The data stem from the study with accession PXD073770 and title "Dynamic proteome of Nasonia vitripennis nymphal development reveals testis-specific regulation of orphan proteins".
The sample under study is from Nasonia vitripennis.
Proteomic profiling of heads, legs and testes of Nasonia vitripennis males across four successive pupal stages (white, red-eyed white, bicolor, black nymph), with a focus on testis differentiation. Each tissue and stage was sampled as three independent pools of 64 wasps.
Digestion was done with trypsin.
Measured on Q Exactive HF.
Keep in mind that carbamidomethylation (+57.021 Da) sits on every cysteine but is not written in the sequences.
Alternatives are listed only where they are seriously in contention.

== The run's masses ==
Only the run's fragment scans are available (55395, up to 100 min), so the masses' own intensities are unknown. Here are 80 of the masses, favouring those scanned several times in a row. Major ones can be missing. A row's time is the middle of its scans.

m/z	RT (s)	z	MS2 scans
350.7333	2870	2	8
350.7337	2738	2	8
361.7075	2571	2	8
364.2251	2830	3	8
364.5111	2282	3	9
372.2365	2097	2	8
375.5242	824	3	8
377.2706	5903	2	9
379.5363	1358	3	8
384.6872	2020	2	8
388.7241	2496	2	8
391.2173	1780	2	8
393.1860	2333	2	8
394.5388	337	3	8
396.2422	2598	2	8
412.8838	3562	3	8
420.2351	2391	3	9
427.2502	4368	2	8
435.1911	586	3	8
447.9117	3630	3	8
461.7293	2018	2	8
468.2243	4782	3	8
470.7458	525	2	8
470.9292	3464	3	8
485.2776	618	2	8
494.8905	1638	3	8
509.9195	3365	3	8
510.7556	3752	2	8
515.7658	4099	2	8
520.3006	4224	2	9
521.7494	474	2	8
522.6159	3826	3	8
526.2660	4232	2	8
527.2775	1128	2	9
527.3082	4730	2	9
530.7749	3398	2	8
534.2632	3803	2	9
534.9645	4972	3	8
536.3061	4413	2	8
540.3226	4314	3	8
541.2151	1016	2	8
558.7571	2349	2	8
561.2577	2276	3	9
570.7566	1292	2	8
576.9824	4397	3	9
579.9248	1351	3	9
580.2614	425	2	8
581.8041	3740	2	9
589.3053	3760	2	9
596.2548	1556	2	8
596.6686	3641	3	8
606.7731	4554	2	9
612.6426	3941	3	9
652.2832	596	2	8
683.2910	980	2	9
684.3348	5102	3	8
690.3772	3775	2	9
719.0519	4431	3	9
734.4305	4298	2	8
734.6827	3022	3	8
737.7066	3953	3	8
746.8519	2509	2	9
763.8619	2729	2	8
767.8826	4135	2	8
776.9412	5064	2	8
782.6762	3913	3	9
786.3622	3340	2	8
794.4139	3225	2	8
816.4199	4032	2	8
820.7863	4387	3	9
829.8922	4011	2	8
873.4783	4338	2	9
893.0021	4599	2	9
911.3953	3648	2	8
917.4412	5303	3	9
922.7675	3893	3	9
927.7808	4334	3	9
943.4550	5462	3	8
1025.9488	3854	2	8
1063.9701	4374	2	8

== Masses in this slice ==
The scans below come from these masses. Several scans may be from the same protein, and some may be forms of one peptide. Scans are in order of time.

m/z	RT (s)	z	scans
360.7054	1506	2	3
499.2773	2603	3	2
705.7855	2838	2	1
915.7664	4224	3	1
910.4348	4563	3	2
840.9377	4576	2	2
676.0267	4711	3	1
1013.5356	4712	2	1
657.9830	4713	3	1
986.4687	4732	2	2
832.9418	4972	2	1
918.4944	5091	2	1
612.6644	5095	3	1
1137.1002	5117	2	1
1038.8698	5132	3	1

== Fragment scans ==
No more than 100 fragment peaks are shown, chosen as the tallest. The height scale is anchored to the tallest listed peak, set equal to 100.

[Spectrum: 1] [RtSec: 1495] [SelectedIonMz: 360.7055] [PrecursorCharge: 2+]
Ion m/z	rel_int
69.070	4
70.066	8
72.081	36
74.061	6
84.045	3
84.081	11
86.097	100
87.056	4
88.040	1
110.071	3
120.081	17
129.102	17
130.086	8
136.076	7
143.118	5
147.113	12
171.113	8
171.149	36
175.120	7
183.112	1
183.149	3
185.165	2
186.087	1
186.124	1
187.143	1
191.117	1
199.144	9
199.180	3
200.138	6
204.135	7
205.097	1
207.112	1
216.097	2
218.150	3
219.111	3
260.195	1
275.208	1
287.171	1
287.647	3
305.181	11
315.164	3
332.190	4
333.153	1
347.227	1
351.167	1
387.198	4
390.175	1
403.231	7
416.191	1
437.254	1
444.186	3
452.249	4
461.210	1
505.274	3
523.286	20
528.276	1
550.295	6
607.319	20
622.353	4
Peptide: IGFANAK
Certainty: secure, 99%
Protein: Peptidase A1 domain-containing protein (100114169, A0A7M7G1X4)
Labelled peaks: y1 147.113; y2 218.150; y3 332.190; y4 403.231; y5 550.295; y6 607.319; b2 171.113; y1-H2O 129.102; y1-NH3 130.086; y2-H2O 200.138; y3-NH3 315.164; a2 143.118; AN internal 186.087; FA-CO internal 191.117; GF internal 205.097; FA internal 219.111; FAN internal 333.153; GFAN internal 390.175; immonium K-NH3 84.081; immonium L/I 86.097; immonium N 87.056; immonium F 120.081

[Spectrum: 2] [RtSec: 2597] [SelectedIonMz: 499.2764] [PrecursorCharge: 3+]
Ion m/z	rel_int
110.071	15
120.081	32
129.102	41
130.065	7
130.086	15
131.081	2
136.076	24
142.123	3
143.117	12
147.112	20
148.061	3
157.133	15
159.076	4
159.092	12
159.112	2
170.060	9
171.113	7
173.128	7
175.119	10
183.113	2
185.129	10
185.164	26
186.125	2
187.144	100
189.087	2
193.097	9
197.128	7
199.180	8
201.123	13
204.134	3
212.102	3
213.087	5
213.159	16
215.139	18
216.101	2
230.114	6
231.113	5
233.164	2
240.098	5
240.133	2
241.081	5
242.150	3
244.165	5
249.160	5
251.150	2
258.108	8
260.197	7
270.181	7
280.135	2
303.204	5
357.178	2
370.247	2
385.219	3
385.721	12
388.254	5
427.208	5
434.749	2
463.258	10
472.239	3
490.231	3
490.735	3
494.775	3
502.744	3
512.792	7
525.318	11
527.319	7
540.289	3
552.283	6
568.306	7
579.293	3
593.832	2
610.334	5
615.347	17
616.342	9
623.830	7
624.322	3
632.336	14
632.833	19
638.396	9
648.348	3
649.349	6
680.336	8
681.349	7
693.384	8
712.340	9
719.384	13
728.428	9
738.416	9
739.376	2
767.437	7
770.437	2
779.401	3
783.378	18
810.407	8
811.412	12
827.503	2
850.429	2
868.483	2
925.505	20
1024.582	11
Peptide: TLQEVGTELHQIK
Certainty: secure, 99%
Protein: Peptidase A1 domain-containing protein (100114169, A0A7M7G1X4)
Labelled peaks: y1 147.112; y2 260.197; y3 388.254; y4 525.318; y5 638.396; y6 767.437; y7 868.483; y7^2 434.749; y8 925.505; y8^2 463.258; y9 1024.582; y9^2 512.792; b2 215.139; b4 472.239; y1-H2O 129.102; y1-NH3 130.086; y3-H2O 370.247; y10-H2O^2 568.306; y11-H2O^2 632.336; y11-NH3^2 632.833; b2-H2O 197.128; a2 187.144; QEV internal 357.178; immonium H 110.071

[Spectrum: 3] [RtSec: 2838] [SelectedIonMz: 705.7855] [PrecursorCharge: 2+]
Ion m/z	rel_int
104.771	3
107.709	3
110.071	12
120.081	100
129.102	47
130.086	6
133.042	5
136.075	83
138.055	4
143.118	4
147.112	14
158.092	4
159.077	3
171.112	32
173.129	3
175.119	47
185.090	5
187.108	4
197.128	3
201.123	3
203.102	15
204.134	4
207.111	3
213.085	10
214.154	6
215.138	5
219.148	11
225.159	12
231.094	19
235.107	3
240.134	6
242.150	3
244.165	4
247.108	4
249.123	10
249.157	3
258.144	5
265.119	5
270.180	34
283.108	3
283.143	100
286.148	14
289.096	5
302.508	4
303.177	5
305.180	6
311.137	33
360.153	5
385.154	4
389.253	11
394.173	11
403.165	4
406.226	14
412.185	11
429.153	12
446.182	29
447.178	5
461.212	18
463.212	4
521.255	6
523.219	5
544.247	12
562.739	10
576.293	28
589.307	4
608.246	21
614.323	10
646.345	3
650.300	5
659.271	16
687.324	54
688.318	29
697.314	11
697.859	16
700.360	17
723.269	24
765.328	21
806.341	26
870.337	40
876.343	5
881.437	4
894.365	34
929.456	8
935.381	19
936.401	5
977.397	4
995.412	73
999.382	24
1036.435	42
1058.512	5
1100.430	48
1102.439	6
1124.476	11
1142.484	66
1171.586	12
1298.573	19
Peptide: FYTEFDM(ox)GNDR
Certainty: secure, 99%
Protein: Peptidase A1 domain-containing protein (100114169, A0A7M7G1X4)
Labelled peaks: y1 175.119; y4 461.212; y5 608.246; y6 723.269; y7 870.337; y8 999.382; y9 1100.430; b2 311.137; b3 412.185; y1-NH3 158.092; y5-CH4SO 544.247; y6-CH4SO 659.271; y7-CH4SO 806.341; y8-CH4SO 935.381; y9-CH4SO 1036.435; b3-H2O 394.173; b4-H2O 523.219; a2 283.143; immonium F 120.081; immonium Y 136.075
Further peaks fit a co-eluting peptide: IGVFTEDEDTTGK, charge 2, m/z 706.33; its peaks: y1 147.112; b2 171.112; y2 204.134; b3 270.180; y3 305.180; y4 406.226; y5 521.255; y6 650.300; y7 765.328; y8 894.365; y9 995.412; y10 1142.484; y12 1298.573

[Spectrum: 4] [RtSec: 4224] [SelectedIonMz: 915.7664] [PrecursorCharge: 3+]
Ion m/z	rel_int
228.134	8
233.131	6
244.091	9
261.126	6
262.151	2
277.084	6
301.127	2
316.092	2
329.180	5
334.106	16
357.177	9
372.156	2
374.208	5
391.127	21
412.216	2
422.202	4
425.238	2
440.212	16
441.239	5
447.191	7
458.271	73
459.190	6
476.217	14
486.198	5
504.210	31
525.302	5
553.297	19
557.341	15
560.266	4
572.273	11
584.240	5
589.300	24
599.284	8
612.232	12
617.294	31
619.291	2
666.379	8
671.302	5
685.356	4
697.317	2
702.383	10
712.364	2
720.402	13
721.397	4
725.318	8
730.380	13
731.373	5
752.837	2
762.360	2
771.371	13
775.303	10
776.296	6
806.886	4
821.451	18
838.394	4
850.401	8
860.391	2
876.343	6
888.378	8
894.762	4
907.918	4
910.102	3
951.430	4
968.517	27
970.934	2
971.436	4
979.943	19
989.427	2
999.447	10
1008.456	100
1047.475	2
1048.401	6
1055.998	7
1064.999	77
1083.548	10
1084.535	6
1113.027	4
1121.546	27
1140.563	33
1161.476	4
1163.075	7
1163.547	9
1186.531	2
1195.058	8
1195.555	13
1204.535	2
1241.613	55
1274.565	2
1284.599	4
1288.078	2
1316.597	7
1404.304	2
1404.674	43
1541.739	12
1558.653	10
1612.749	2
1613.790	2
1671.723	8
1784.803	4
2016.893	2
Peptide: IGGEM(ox)ILGGSDSAHYTGDFTYVPVSR
Certainty: secure, 99%
Protein: Peptidase A1 domain-containing protein (100114169, A0A7M7G1X4)
Labelled peaks: y2 262.151; y4 458.271; y5 557.341; y6 720.402; y7 821.451; y8 968.517; y9 1083.548; y10 1140.563; y11 1241.613; y12 1404.674; y13 1541.739; y13^2 771.371; y14^2 806.886; y15^2 850.401; y16^2 907.918; y17^2 951.430; y18^2 979.943; y19^2 1008.456; y20^2 1064.999; y21^2 1121.546; y22^2 1195.058; y24^2 1288.078; y25^2 1316.597; b3 228.134; b4 357.177; b5 504.210; b6 617.294; b7 730.380; b13 1204.535; b14^2 671.302; b15^2 752.837; y4-NH3 441.239; y6-H2O 702.383; y13-H2O^2 762.360; y18-H2O^2 970.934; y18-NH3^2 971.436; y19-H2O^2 999.447; y20-H2O^2 1055.998; y21-NH3^2 1113.027; y25-CH4SO^2 1284.599; b5-CH4SO 440.212; b5-H2O 486.198; b6-CH4SO 553.297; b6-H2O 599.284; b7-CH4SO 666.379; b7-H2O 712.364; b13-H2O 1186.531; a4 329.180; a5 476.217; a6 589.300; M(ox)I-CO internal 233.131; GGE internal 244.091; M(ox)I internal 261.126; EM(ox) internal 277.084; HY internal 301.127; GEM(ox)-H2O internal 316.092; GEM(ox) internal 334.106; M(ox)IL internal 374.208; GGEM(ox) internal 391.127; GEM(ox)I internal 447.191; y22^2 isotope 1195.555

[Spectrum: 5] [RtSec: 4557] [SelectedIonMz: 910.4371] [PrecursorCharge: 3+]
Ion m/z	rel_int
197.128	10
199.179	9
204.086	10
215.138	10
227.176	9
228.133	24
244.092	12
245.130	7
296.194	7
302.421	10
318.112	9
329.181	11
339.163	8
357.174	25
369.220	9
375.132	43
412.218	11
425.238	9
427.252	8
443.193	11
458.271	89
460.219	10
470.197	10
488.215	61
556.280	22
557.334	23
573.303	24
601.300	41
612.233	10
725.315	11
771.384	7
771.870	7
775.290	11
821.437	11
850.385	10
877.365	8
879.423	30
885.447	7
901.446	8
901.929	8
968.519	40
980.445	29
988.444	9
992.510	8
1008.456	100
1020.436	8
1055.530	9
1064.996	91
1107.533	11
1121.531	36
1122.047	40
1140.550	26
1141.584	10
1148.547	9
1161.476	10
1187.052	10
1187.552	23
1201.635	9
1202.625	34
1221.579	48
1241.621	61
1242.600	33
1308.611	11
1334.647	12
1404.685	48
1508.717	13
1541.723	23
Compared with scan 4, this peptide measures about 15.99 Da lighter. The peaks in common include scan 4's y10, y11, y12, y13, y13^2, y19^2, y20^2 and y21^2. Moved by the same mass, divided by the ion's charge: that scan's b5 to 488.215, b6 to 601.300, y22^2 to 1187.052, y25^2 to 1308.611.
Peptide: IGGEMILGGSDSAHYTGDFTYVPVSR
Certainty: secure, 99%
Protein: Peptidase A1 domain-containing protein (100114169, A0A7M7G1X4)
Labelled peaks: y4 458.271; y5 557.334; y7 821.437; y8 968.519; y10 1140.550; y11 1241.621; y12 1404.685; y13 1541.723; y13^2 771.384; y19^2 1008.456; y20^2 1064.996; y21^2 1121.531; y22^2 1187.052; y25^2 1308.611; b3 228.133; b4 357.174; b5 488.215; b6 601.300; y23-H2O^2 1242.600; b4-H2O 339.163; a4 329.181; a5 460.219; a6 573.303; VP internal 197.128; IL-CO internal 199.179; IL internal 227.176; GGE internal 244.092; MI internal 245.130; VPV internal 296.194; GEM internal 318.112; GGEM internal 375.132; y22^2 isotope 1187.552

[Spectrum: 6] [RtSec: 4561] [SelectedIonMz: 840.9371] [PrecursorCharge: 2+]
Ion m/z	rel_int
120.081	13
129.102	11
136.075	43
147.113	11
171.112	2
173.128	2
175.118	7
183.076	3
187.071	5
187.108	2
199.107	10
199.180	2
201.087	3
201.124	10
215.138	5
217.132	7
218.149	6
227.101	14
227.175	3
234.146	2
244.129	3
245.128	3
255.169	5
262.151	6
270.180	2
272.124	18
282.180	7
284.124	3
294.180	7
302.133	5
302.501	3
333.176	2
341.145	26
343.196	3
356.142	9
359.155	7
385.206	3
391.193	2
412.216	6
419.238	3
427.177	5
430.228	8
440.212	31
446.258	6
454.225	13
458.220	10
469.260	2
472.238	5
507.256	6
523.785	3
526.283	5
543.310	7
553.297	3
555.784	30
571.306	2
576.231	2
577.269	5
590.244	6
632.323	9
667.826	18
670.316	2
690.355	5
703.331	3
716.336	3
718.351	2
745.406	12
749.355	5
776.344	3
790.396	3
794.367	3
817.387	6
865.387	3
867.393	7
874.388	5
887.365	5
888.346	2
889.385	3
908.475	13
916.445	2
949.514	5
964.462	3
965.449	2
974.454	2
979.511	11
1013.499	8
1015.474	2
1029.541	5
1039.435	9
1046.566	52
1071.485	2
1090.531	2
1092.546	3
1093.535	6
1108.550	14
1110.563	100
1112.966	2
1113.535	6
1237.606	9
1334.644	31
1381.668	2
Peptide: ISVDGVPPVFYNM(ox)VK
Certainty: secure, 99%
Protein: Peptidase A1 domain-containing protein (100114169, A0A7M7G1X4)
Labelled peaks: y1 147.113; y4 507.256; y5 670.316; y6 817.387; y7 916.445; y8 1013.499; y9 1110.563; y9^2 555.784; y12 1381.668; b2 201.124; b5 472.238; b6 571.306; y1-H2O 129.102; y8-CH4SO 949.514; y9-CH4SO 1046.566; y9-NH3 1093.535; y9-CH4SO^2 523.785; b3-H2O 282.180; b5-H2O 454.225; b6-H2O 553.297; a2 173.128; a6 543.310; VDG internal 272.124; SVD-H2O internal 284.124; VPP internal 294.180; SVD internal 302.133; SVDG internal 359.155; PPVFYN internal 718.351; immonium F 120.081; immonium Y 136.075

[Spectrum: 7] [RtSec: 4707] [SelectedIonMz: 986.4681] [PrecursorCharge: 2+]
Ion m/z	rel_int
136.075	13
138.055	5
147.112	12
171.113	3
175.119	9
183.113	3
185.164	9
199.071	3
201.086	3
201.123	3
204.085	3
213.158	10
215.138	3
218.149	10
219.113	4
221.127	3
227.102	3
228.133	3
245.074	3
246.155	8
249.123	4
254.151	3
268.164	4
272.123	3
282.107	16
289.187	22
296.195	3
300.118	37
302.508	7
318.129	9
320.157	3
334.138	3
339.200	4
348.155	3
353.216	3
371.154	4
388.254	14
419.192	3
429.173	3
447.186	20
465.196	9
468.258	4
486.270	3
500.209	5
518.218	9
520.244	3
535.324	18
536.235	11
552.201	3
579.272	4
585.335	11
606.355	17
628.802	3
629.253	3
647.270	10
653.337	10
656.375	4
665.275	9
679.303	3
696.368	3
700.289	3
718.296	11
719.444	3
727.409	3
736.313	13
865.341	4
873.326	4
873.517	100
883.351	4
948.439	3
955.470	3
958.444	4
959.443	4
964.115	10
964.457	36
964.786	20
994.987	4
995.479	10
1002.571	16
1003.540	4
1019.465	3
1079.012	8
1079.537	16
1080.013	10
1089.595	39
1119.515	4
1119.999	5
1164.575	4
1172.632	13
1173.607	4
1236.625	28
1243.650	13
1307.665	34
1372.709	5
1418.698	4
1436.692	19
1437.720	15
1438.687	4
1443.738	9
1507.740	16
Peptide: DTTFAEAM(ox)SEPGLAFVAAK
Certainty: secure, 99%
Protein: Peptidase A1 domain-containing protein (100114169, A0A7M7G1X4)
Labelled peaks: y1 147.112; y2 218.149; y3 289.187; y4 388.254; y5 535.324; y6 606.355; y7 719.444; y9 873.517; y10 1002.571; y11 1089.595; y12 1236.625; y13 1307.665; y14 1436.692; y15 1507.740; b3 318.129; b4 465.196; b5 536.235; b6 665.275; b7 736.313; b8 883.351; y2-NH3 201.123; y12-CH4SO 1172.632; y14-CH4SO 1372.709; y14-H2O 1418.698; y15-CH4SO 1443.738; b2-H2O 199.071; b3-H2O 300.118; b4-H2O 447.186; b5-H2O 518.218; b6-H2O 647.270; b7-H2O 718.296; b8-H2O 865.341; GL internal 171.113; AE internal 201.086; FA internal 219.113; TF-CO internal 221.127; EP internal 227.102; TF internal 249.123; PGL internal 268.164; AEA internal 272.123; TFA internal 320.157; PGLA internal 339.200; FAE internal 348.155; SEPG internal 371.154; FAEA internal 419.192; PGLAF internal 486.270; PGLAFV internal 585.335

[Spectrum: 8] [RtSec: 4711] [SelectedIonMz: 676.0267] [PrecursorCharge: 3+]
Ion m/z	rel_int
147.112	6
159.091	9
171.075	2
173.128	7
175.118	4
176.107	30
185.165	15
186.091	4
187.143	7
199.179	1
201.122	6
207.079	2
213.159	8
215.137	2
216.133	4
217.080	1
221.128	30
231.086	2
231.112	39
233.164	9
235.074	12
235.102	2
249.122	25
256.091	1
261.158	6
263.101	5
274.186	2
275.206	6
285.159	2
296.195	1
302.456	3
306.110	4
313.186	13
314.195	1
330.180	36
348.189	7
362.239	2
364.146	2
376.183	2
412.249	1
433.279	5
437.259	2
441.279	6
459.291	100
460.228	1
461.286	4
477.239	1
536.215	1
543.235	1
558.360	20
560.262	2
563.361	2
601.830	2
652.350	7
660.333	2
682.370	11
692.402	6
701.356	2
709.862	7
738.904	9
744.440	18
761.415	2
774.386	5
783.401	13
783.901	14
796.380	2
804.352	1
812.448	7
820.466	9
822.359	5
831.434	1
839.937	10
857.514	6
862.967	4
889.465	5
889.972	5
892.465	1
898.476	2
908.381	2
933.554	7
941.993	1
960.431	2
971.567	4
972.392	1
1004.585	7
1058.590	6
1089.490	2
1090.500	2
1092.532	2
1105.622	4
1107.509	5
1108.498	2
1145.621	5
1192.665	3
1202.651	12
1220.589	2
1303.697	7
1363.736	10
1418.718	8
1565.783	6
Peptide: FTVIFDTGSSNLWVPSKK
Certainty: secure, 99%
Protein: Peptidase A1 domain-containing protein (100114169, A0A7M7G1X4)
Labelled peaks: y1 147.112; y2 275.206; y3 362.239; y4 459.291; y5 558.360; y6 744.440; y7 857.514; y8 971.567; y9 1058.590; y10 1145.621; y11 1202.651; y11^2 601.830; y12 1303.697; y12^2 652.350; y13 1418.718; y13^2 709.862; y14 1565.783; y14^2 783.401; y15^2 839.937; y16^2 889.465; b2 249.122; b3 348.189; y4-H2O 441.279; y13-NH3^2 701.356; y14-H2O^2 774.386; y15-NH3^2 831.434; b2-H2O 231.112; b3-H2O 330.180; a2 221.128; TV-CO internal 173.128; VI-CO internal 185.165; TV internal 201.122; VI internal 213.159; SK internal 216.133; DT internal 217.080; IF-CO internal 233.164; IF internal 261.158; FD internal 263.101; PSK internal 313.186; FDT internal 364.146; IFD internal 376.183; immonium W 159.091; y14^2 isotope 783.901; y16^2 isotope 889.972

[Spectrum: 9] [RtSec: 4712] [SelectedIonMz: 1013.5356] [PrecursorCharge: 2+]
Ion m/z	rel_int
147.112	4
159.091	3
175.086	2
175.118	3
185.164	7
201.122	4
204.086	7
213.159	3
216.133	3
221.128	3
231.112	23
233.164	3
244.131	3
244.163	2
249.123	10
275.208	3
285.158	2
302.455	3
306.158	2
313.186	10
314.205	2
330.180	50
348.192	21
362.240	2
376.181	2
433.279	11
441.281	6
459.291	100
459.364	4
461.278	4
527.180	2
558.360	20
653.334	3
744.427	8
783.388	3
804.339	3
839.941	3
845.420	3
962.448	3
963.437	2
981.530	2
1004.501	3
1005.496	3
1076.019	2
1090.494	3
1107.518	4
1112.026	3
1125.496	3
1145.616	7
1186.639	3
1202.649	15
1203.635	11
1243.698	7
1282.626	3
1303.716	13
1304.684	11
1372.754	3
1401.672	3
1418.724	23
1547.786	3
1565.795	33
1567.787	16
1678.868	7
The same neutral mass as scan 8, at another charge and at about the same time. Recurring here: scan 8's y3, y4, y5, y10, y11, y13, y14 and y15^2.
Peptide: FTVIFDTGSSNLWVPSKK
Certainty: secure, 99%
Protein: Peptidase A1 domain-containing protein (100114169, A0A7M7G1X4)
Labelled peaks: y1 147.112; y2 275.208; y3 362.240; y4 459.291; y5 558.360; y10 1145.616; y11 1202.649; y13 1418.724; y14 1565.795; y15 1678.868; y15^2 839.941; b2 249.123; b3 348.192; b4 461.278; b12 1282.626; b14 1567.787; y4-H2O 441.281; y14-H2O 1547.786; b2-H2O 231.112; b3-H2O 330.180; a2 221.128; a4 433.279; VI-CO internal 185.164; TV internal 201.122; VI internal 213.159; SK internal 216.133; PSK internal 313.186; TVI internal 314.205; immonium W 159.091

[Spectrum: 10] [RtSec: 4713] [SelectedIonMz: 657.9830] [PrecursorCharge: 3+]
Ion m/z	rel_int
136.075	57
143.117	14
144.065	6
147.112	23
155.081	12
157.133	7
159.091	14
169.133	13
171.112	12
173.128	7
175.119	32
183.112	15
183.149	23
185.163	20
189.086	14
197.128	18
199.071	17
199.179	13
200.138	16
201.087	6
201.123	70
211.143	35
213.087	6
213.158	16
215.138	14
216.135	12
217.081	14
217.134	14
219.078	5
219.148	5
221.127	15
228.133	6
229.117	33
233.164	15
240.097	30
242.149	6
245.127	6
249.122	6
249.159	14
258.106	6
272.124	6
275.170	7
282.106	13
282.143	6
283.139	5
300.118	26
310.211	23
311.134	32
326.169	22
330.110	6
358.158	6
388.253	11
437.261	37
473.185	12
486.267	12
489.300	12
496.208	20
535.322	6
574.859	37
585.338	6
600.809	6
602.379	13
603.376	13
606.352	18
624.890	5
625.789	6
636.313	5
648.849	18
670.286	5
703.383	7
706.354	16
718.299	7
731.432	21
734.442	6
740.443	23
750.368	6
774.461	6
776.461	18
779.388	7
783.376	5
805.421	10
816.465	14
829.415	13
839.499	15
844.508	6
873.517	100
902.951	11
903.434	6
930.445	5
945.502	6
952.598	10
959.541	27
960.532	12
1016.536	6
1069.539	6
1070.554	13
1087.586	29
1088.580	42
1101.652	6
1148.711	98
Same neutral mass as scan 7, in a different charge state and at about the same time. Shared peaks include that scan's y1, y4, y5, y6 and y9.
Peptide: DTTFAEAM(ox)SEPGLAFVAAK
Certainty: probable, 90%
Protein: Peptidase A1 domain-containing protein (100114169, A0A7M7G1X4)
Labelled peaks: y1 147.112; y4 388.253; y5 535.322; y6 606.352; y8 776.461; y9 873.517; y9^2 437.261; b2 217.081; y2-H2O 200.138; y2-NH3 201.123; b2-H2O 199.071; b3-H2O 300.118; b7-H2O 718.299; a2 189.086; GLA internal 242.149; AEA internal 272.124; PGLAF internal 486.267; PGLAFV internal 585.338
Further peaks fit a co-eluting peptide: DLEDLELTIQK, charge 2, m/z 658.85; its peaks: b2 229.117; y2 275.170; b3 358.158; b4 473.185; y4 489.300; y7 844.508; y8 959.541; y9 1088.580

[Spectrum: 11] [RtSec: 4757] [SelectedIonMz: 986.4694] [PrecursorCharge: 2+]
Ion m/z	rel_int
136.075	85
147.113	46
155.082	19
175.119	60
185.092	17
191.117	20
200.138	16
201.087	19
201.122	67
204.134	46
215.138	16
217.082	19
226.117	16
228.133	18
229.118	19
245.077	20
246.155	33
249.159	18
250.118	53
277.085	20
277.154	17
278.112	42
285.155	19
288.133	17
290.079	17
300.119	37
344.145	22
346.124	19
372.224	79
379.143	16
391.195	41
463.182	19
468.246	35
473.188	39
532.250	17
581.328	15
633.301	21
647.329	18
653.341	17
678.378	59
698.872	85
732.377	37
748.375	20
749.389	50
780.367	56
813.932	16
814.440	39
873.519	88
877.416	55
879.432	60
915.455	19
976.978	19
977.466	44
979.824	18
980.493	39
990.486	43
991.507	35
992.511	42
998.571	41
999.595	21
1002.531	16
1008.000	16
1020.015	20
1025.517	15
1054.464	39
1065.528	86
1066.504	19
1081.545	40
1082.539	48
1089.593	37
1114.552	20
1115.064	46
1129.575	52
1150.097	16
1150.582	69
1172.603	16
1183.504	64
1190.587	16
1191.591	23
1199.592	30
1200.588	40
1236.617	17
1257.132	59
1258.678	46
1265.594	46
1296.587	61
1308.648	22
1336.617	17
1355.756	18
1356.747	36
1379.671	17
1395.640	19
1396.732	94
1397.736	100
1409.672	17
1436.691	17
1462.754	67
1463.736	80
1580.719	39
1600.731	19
Same precursor as scan 7. Recurring here: that scan's y1, y9, y11 and y12.
Peptide: DTTFAEAM(ox)SEPGLAFVAAK
Certainty: probable, 90%
Protein: Peptidase A1 domain-containing protein (100114169, A0A7M7G1X4)
Labelled peaks: y1 147.113; y9 873.519; y11 1089.593; y12 1236.617; b2 217.082; y2-H2O 200.138; y2-NH3 201.122; b3-H2O 300.119; prec-H2O^2 977.466

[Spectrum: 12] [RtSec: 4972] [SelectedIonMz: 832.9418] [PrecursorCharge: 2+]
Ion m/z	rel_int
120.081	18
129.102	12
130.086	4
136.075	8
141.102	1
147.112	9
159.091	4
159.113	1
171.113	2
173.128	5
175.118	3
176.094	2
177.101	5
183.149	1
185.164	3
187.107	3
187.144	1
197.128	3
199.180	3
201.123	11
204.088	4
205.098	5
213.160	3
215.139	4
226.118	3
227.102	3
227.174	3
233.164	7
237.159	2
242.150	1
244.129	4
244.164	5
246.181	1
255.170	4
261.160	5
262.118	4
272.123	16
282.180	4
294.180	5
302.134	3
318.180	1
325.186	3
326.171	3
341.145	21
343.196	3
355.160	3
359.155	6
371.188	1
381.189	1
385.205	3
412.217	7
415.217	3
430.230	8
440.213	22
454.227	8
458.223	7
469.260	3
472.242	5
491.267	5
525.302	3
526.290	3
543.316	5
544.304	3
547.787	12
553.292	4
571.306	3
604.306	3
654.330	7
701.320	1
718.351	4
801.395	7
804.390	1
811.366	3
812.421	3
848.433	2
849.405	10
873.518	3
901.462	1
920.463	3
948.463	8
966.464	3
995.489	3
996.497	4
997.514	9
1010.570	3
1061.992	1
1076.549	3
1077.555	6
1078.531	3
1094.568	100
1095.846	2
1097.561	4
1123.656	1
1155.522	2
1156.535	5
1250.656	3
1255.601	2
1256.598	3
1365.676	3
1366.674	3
Compared with scan 6, the neutral mass is about 15.99 Da lighter. Shared peaks include scan 6's b2, b5, b6 and y1. Shifted by that mass: that scan's y4 to 491.267, y5 to 654.330, y6 to 801.395, y8 to 997.514, y9 to 1094.568.
Peptide: ISVDGVPPVFYNMVK
Certainty: secure, 99%
Protein: Peptidase A1 domain-containing protein (100114169, A0A7M7G1X4)
Labelled peaks: y1 147.112; y2 246.181; y4 491.267; y5 654.330; y6 801.395; y8 997.514; y9 1094.568; y9^2 547.787; y11 1250.656; y12 1365.676; b2 201.123; b4 415.217; b5 472.242; b6 571.306; y1-H2O 129.102; y1-NH3 130.086; b3-H2O 282.180; b5-H2O 454.227; b6-H2O 553.292; a2 173.128; a6 543.316; SV-CO internal 159.113; SV internal 187.107; VP internal 197.128; VDG internal 272.123; VPP internal 294.180; SVD internal 302.134; SVDG internal 359.155; VDGV internal 371.188; PPVFYN internal 718.351; immonium F 120.081; immonium Y 136.075; y12 isotope 1366.674

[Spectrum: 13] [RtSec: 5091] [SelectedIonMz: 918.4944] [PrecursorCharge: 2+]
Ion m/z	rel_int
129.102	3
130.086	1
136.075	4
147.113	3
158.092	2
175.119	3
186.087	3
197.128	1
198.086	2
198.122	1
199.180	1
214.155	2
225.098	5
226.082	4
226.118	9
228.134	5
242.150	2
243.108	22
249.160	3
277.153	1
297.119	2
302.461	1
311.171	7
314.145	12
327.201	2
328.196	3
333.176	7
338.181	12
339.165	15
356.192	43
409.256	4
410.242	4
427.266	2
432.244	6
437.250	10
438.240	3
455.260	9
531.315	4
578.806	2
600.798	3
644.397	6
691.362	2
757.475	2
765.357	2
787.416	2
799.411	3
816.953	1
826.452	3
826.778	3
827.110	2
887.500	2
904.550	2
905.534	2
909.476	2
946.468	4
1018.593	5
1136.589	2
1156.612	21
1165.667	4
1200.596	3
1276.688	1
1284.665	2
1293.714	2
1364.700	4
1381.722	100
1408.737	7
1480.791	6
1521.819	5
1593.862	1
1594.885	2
Peptide: QNLVPQPIFSFYLNR
Certainty: secure, 99%
Protein: Peptidase A1 domain-containing protein (100114169, A0A7M7G1X4)
Labelled peaks: y1 175.119; y6 799.411; y7 946.468; y9 1156.612; y9^2 578.806; y10 1284.665; y11 1381.722; y11^2 691.362; y12 1480.791; y13 1593.862; b2 243.108; b3 356.192; b4 455.260; y1-NH3 158.092; y11-NH3 1364.700; b2-H2O 225.098; b2-NH3 226.082; b3-H2O 338.181; b3-NH3 339.165; b4-H2O 437.250; a3 328.196; a4 427.266; VP internal 197.128; PQ-CO internal 198.122; PQ internal 226.118; NL internal 228.134; YL-CO internal 249.160; YL internal 277.153; NLV internal 327.201; immonium Y 136.075

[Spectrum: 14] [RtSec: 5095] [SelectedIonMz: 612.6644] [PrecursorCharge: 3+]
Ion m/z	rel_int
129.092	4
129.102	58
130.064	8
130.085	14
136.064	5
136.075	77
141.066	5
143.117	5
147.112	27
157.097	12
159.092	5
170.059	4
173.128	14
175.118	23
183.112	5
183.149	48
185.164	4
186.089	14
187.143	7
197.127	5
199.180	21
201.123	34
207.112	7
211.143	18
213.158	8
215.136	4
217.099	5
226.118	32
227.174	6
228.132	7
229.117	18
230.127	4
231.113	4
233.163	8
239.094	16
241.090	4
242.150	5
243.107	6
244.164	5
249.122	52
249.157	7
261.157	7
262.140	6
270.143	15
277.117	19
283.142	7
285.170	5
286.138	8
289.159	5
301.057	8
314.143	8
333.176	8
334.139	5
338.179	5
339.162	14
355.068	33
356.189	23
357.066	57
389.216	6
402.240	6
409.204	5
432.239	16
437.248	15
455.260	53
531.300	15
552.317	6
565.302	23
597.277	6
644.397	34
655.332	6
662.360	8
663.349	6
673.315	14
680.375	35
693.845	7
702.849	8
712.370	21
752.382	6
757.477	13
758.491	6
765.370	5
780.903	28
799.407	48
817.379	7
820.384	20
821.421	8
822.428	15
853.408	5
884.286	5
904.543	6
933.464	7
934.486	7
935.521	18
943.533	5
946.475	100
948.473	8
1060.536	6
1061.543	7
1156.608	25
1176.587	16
The same neutral mass as scan 13, at another charge and at about the same time. Shared peaks include scan 13's b2, b3, b4, y1, y6, y7 and y9.
Peptide: QNLVPQPIFSFYLNR
Certainty: secure, 99%
Protein: Peptidase A1 domain-containing protein (100114169, A0A7M7G1X4)
Labelled peaks: y1 175.118; y2 289.159; y3 402.240; y4 565.302; y5 712.370; y6 799.407; y7 946.475; y9 1156.608; b2 243.107; b3 356.189; b4 455.260; b5 552.317; b6 680.375; b3-H2O 338.179; b3-NH3 339.162; b4-H2O 437.248; b6-H2O 662.360; b6-NH3 663.349; immonium Y 136.075
Further peaks fit a co-eluting peptide: FEGVEVDKLFTYFDK, charge 3, m/z 612.97; its peaks: y1 147.112; y2 262.140; b2 277.117; b3 334.139; y3 409.204; y5 673.315; y6 820.384; y7 933.464; y9 1176.587

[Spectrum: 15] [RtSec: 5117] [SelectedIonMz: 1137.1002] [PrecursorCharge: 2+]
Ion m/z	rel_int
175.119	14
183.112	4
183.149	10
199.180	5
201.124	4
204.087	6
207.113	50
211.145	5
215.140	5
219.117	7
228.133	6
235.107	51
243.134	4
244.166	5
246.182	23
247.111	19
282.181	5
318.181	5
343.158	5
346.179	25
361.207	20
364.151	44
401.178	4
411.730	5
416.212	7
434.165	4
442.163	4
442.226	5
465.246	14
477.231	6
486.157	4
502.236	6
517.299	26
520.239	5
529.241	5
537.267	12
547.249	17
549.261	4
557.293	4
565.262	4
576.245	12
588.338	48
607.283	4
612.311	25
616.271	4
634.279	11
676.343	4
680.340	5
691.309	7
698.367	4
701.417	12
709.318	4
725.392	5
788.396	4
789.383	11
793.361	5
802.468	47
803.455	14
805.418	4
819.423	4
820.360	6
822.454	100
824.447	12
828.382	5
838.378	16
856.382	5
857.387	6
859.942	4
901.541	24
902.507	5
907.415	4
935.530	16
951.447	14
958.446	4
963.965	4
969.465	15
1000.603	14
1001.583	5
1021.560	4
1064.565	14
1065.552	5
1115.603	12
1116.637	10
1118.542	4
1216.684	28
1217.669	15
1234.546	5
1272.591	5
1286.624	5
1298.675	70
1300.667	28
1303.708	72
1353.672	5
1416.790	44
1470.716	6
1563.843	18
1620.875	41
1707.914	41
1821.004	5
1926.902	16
Peptide: YGSGSLSGFLSTDVVTIAGVDVK selected as M+1
Certainty: probable, 90%
Protein: Peptidase A1 domain-containing protein (100114169, A0A7M7G1X4)
Labelled peaks: y2 246.182; y3 361.207; y5 517.299; y6 588.338; y7 701.417; y8 802.468; y9 901.541; y10 1000.603; y12 1216.684; y13 1303.708; y14 1416.790; y15 1563.843; y16 1620.875; y17 1707.914; y18 1821.004; b6 565.262; b8 709.318; b9 856.382; b10 969.465; b13 1272.591; b15 1470.716; y18-NH3^2 902.507; b5-H2O 434.165; b6-H2O 547.249; b7-H2O 634.279; b8-H2O 691.309; b9-H2O 838.378; b10-H2O 951.447; a6 537.267; SL-H2O internal 183.112; SL internal 201.124; TI internal 215.140; AGV internal 228.133; GFL internal 318.181; AGVD internal 343.158; b9 isotope 857.387

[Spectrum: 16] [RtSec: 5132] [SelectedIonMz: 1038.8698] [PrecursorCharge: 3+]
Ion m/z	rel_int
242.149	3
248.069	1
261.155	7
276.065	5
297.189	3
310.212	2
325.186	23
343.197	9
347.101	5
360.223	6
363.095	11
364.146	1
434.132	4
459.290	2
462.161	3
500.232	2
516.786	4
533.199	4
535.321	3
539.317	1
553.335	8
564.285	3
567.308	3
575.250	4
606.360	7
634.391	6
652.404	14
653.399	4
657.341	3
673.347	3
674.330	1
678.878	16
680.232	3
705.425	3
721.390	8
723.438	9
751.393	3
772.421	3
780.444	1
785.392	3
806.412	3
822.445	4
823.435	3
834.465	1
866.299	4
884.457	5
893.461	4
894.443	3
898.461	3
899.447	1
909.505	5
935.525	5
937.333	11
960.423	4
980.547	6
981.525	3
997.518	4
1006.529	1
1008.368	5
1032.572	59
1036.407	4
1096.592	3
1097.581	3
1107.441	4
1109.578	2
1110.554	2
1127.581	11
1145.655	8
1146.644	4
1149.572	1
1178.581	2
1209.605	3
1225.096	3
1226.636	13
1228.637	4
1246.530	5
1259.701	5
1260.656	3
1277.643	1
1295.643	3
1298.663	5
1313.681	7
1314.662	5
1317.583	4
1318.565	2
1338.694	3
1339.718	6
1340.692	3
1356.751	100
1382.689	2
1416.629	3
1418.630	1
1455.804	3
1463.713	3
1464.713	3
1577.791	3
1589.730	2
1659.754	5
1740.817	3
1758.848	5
Peptide: IGATPIVAGEAM(ox)VSCDAVPNLPTIDFVVGGK
Certainty: secure, 99%
Protein: Peptidase A1 domain-containing protein (100114169, A0A7M7G1X4)
Labelled peaks: y3 261.155; y4 360.223; y5 459.290; y6 606.360; y7 721.390; y8 834.465; y9 935.525; y10 1032.572; y10^2 516.786; y11 1145.655; y12 1259.701; y13 1356.751; y13^2 678.878; y14 1455.804; b3 242.149; b4 343.197; b6 553.335; b7 652.404; b8 723.438; b10 909.505; b11 980.547; b12 1127.581; b13 1226.636; b14 1313.681; b17 1659.754; b18 1758.848; y13-NH3 1339.718; y29-H2O^2 1463.713; b4-H2O 325.186; b6-H2O 535.321; b7-H2O 634.391; b8-H2O 705.425; b12-H2O 1109.578; b14-H2O 1295.643; b18-H2O 1740.817; SC internal 248.069; CD internal 276.065; PIV internal 310.212; CDA internal 347.101; SCD internal 363.095; SCDA internal 434.132; VSCD internal 462.161

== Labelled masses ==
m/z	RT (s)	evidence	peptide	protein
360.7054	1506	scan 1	IGFANAK	Peptidase A1 domain-containing protein (A0A7M7G1X4)
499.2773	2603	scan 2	TLQEVGTELHQIK	Peptidase A1 domain-containing protein (A0A7M7G1X4)
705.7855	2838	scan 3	FYTEFDM(ox)GNDR	Peptidase A1 domain-containing protein (A0A7M7G1X4)
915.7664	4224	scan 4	IGGEM(ox)ILGGSDSAHYTGDFTYVPVSR	Peptidase A1 domain-containing protein (A0A7M7G1X4)
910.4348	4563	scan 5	IGGEMILGGSDSAHYTGDFTYVPVSR	Peptidase A1 domain-containing protein (A0A7M7G1X4)
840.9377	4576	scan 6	ISVDGVPPVFYNM(ox)VK	Peptidase A1 domain-containing protein (A0A7M7G1X4)
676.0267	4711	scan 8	FTVIFDTGSSNLWVPSKK	Peptidase A1 domain-containing protein (A0A7M7G1X4)
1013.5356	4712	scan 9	FTVIFDTGSSNLWVPSKK	Peptidase A1 domain-containing protein (A0A7M7G1X4)
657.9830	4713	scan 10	DTTFAEAM(ox)SEPGLAFVAAK	Peptidase A1 domain-containing protein (A0A7M7G1X4)
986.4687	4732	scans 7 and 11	DTTFAEAM(ox)SEPGLAFVAAK	Peptidase A1 domain-containing protein (A0A7M7G1X4)
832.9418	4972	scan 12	ISVDGVPPVFYNMVK	Peptidase A1 domain-containing protein (A0A7M7G1X4)
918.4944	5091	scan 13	QNLVPQPIFSFYLNR	Peptidase A1 domain-containing protein (A0A7M7G1X4)
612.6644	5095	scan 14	QNLVPQPIFSFYLNR	Peptidase A1 domain-containing protein (A0A7M7G1X4)
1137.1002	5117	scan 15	YGSGSLSGFLSTDVVTIAGVDVK selected as M+1	Peptidase A1 domain-containing protein (A0A7M7G1X4)
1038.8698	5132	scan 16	IGATPIVAGEAM(ox)VSCDAVPNLPTIDFVVGGK	Peptidase A1 domain-containing protein (A0A7M7G1X4)

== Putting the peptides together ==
- Scans 1, 2, 3, 4, 5, 6, 7, 8, 9, 10, 11, 12, 13, 14, 15 and 16: 10 peptides of Peptidase A1 domain-containing protein (100114169, A0A7M7G1X4). These scans cover residues 33-45, 78-95, 128-169, 181-210, 216-241, 289-319 and 367-384 of its 384 residues.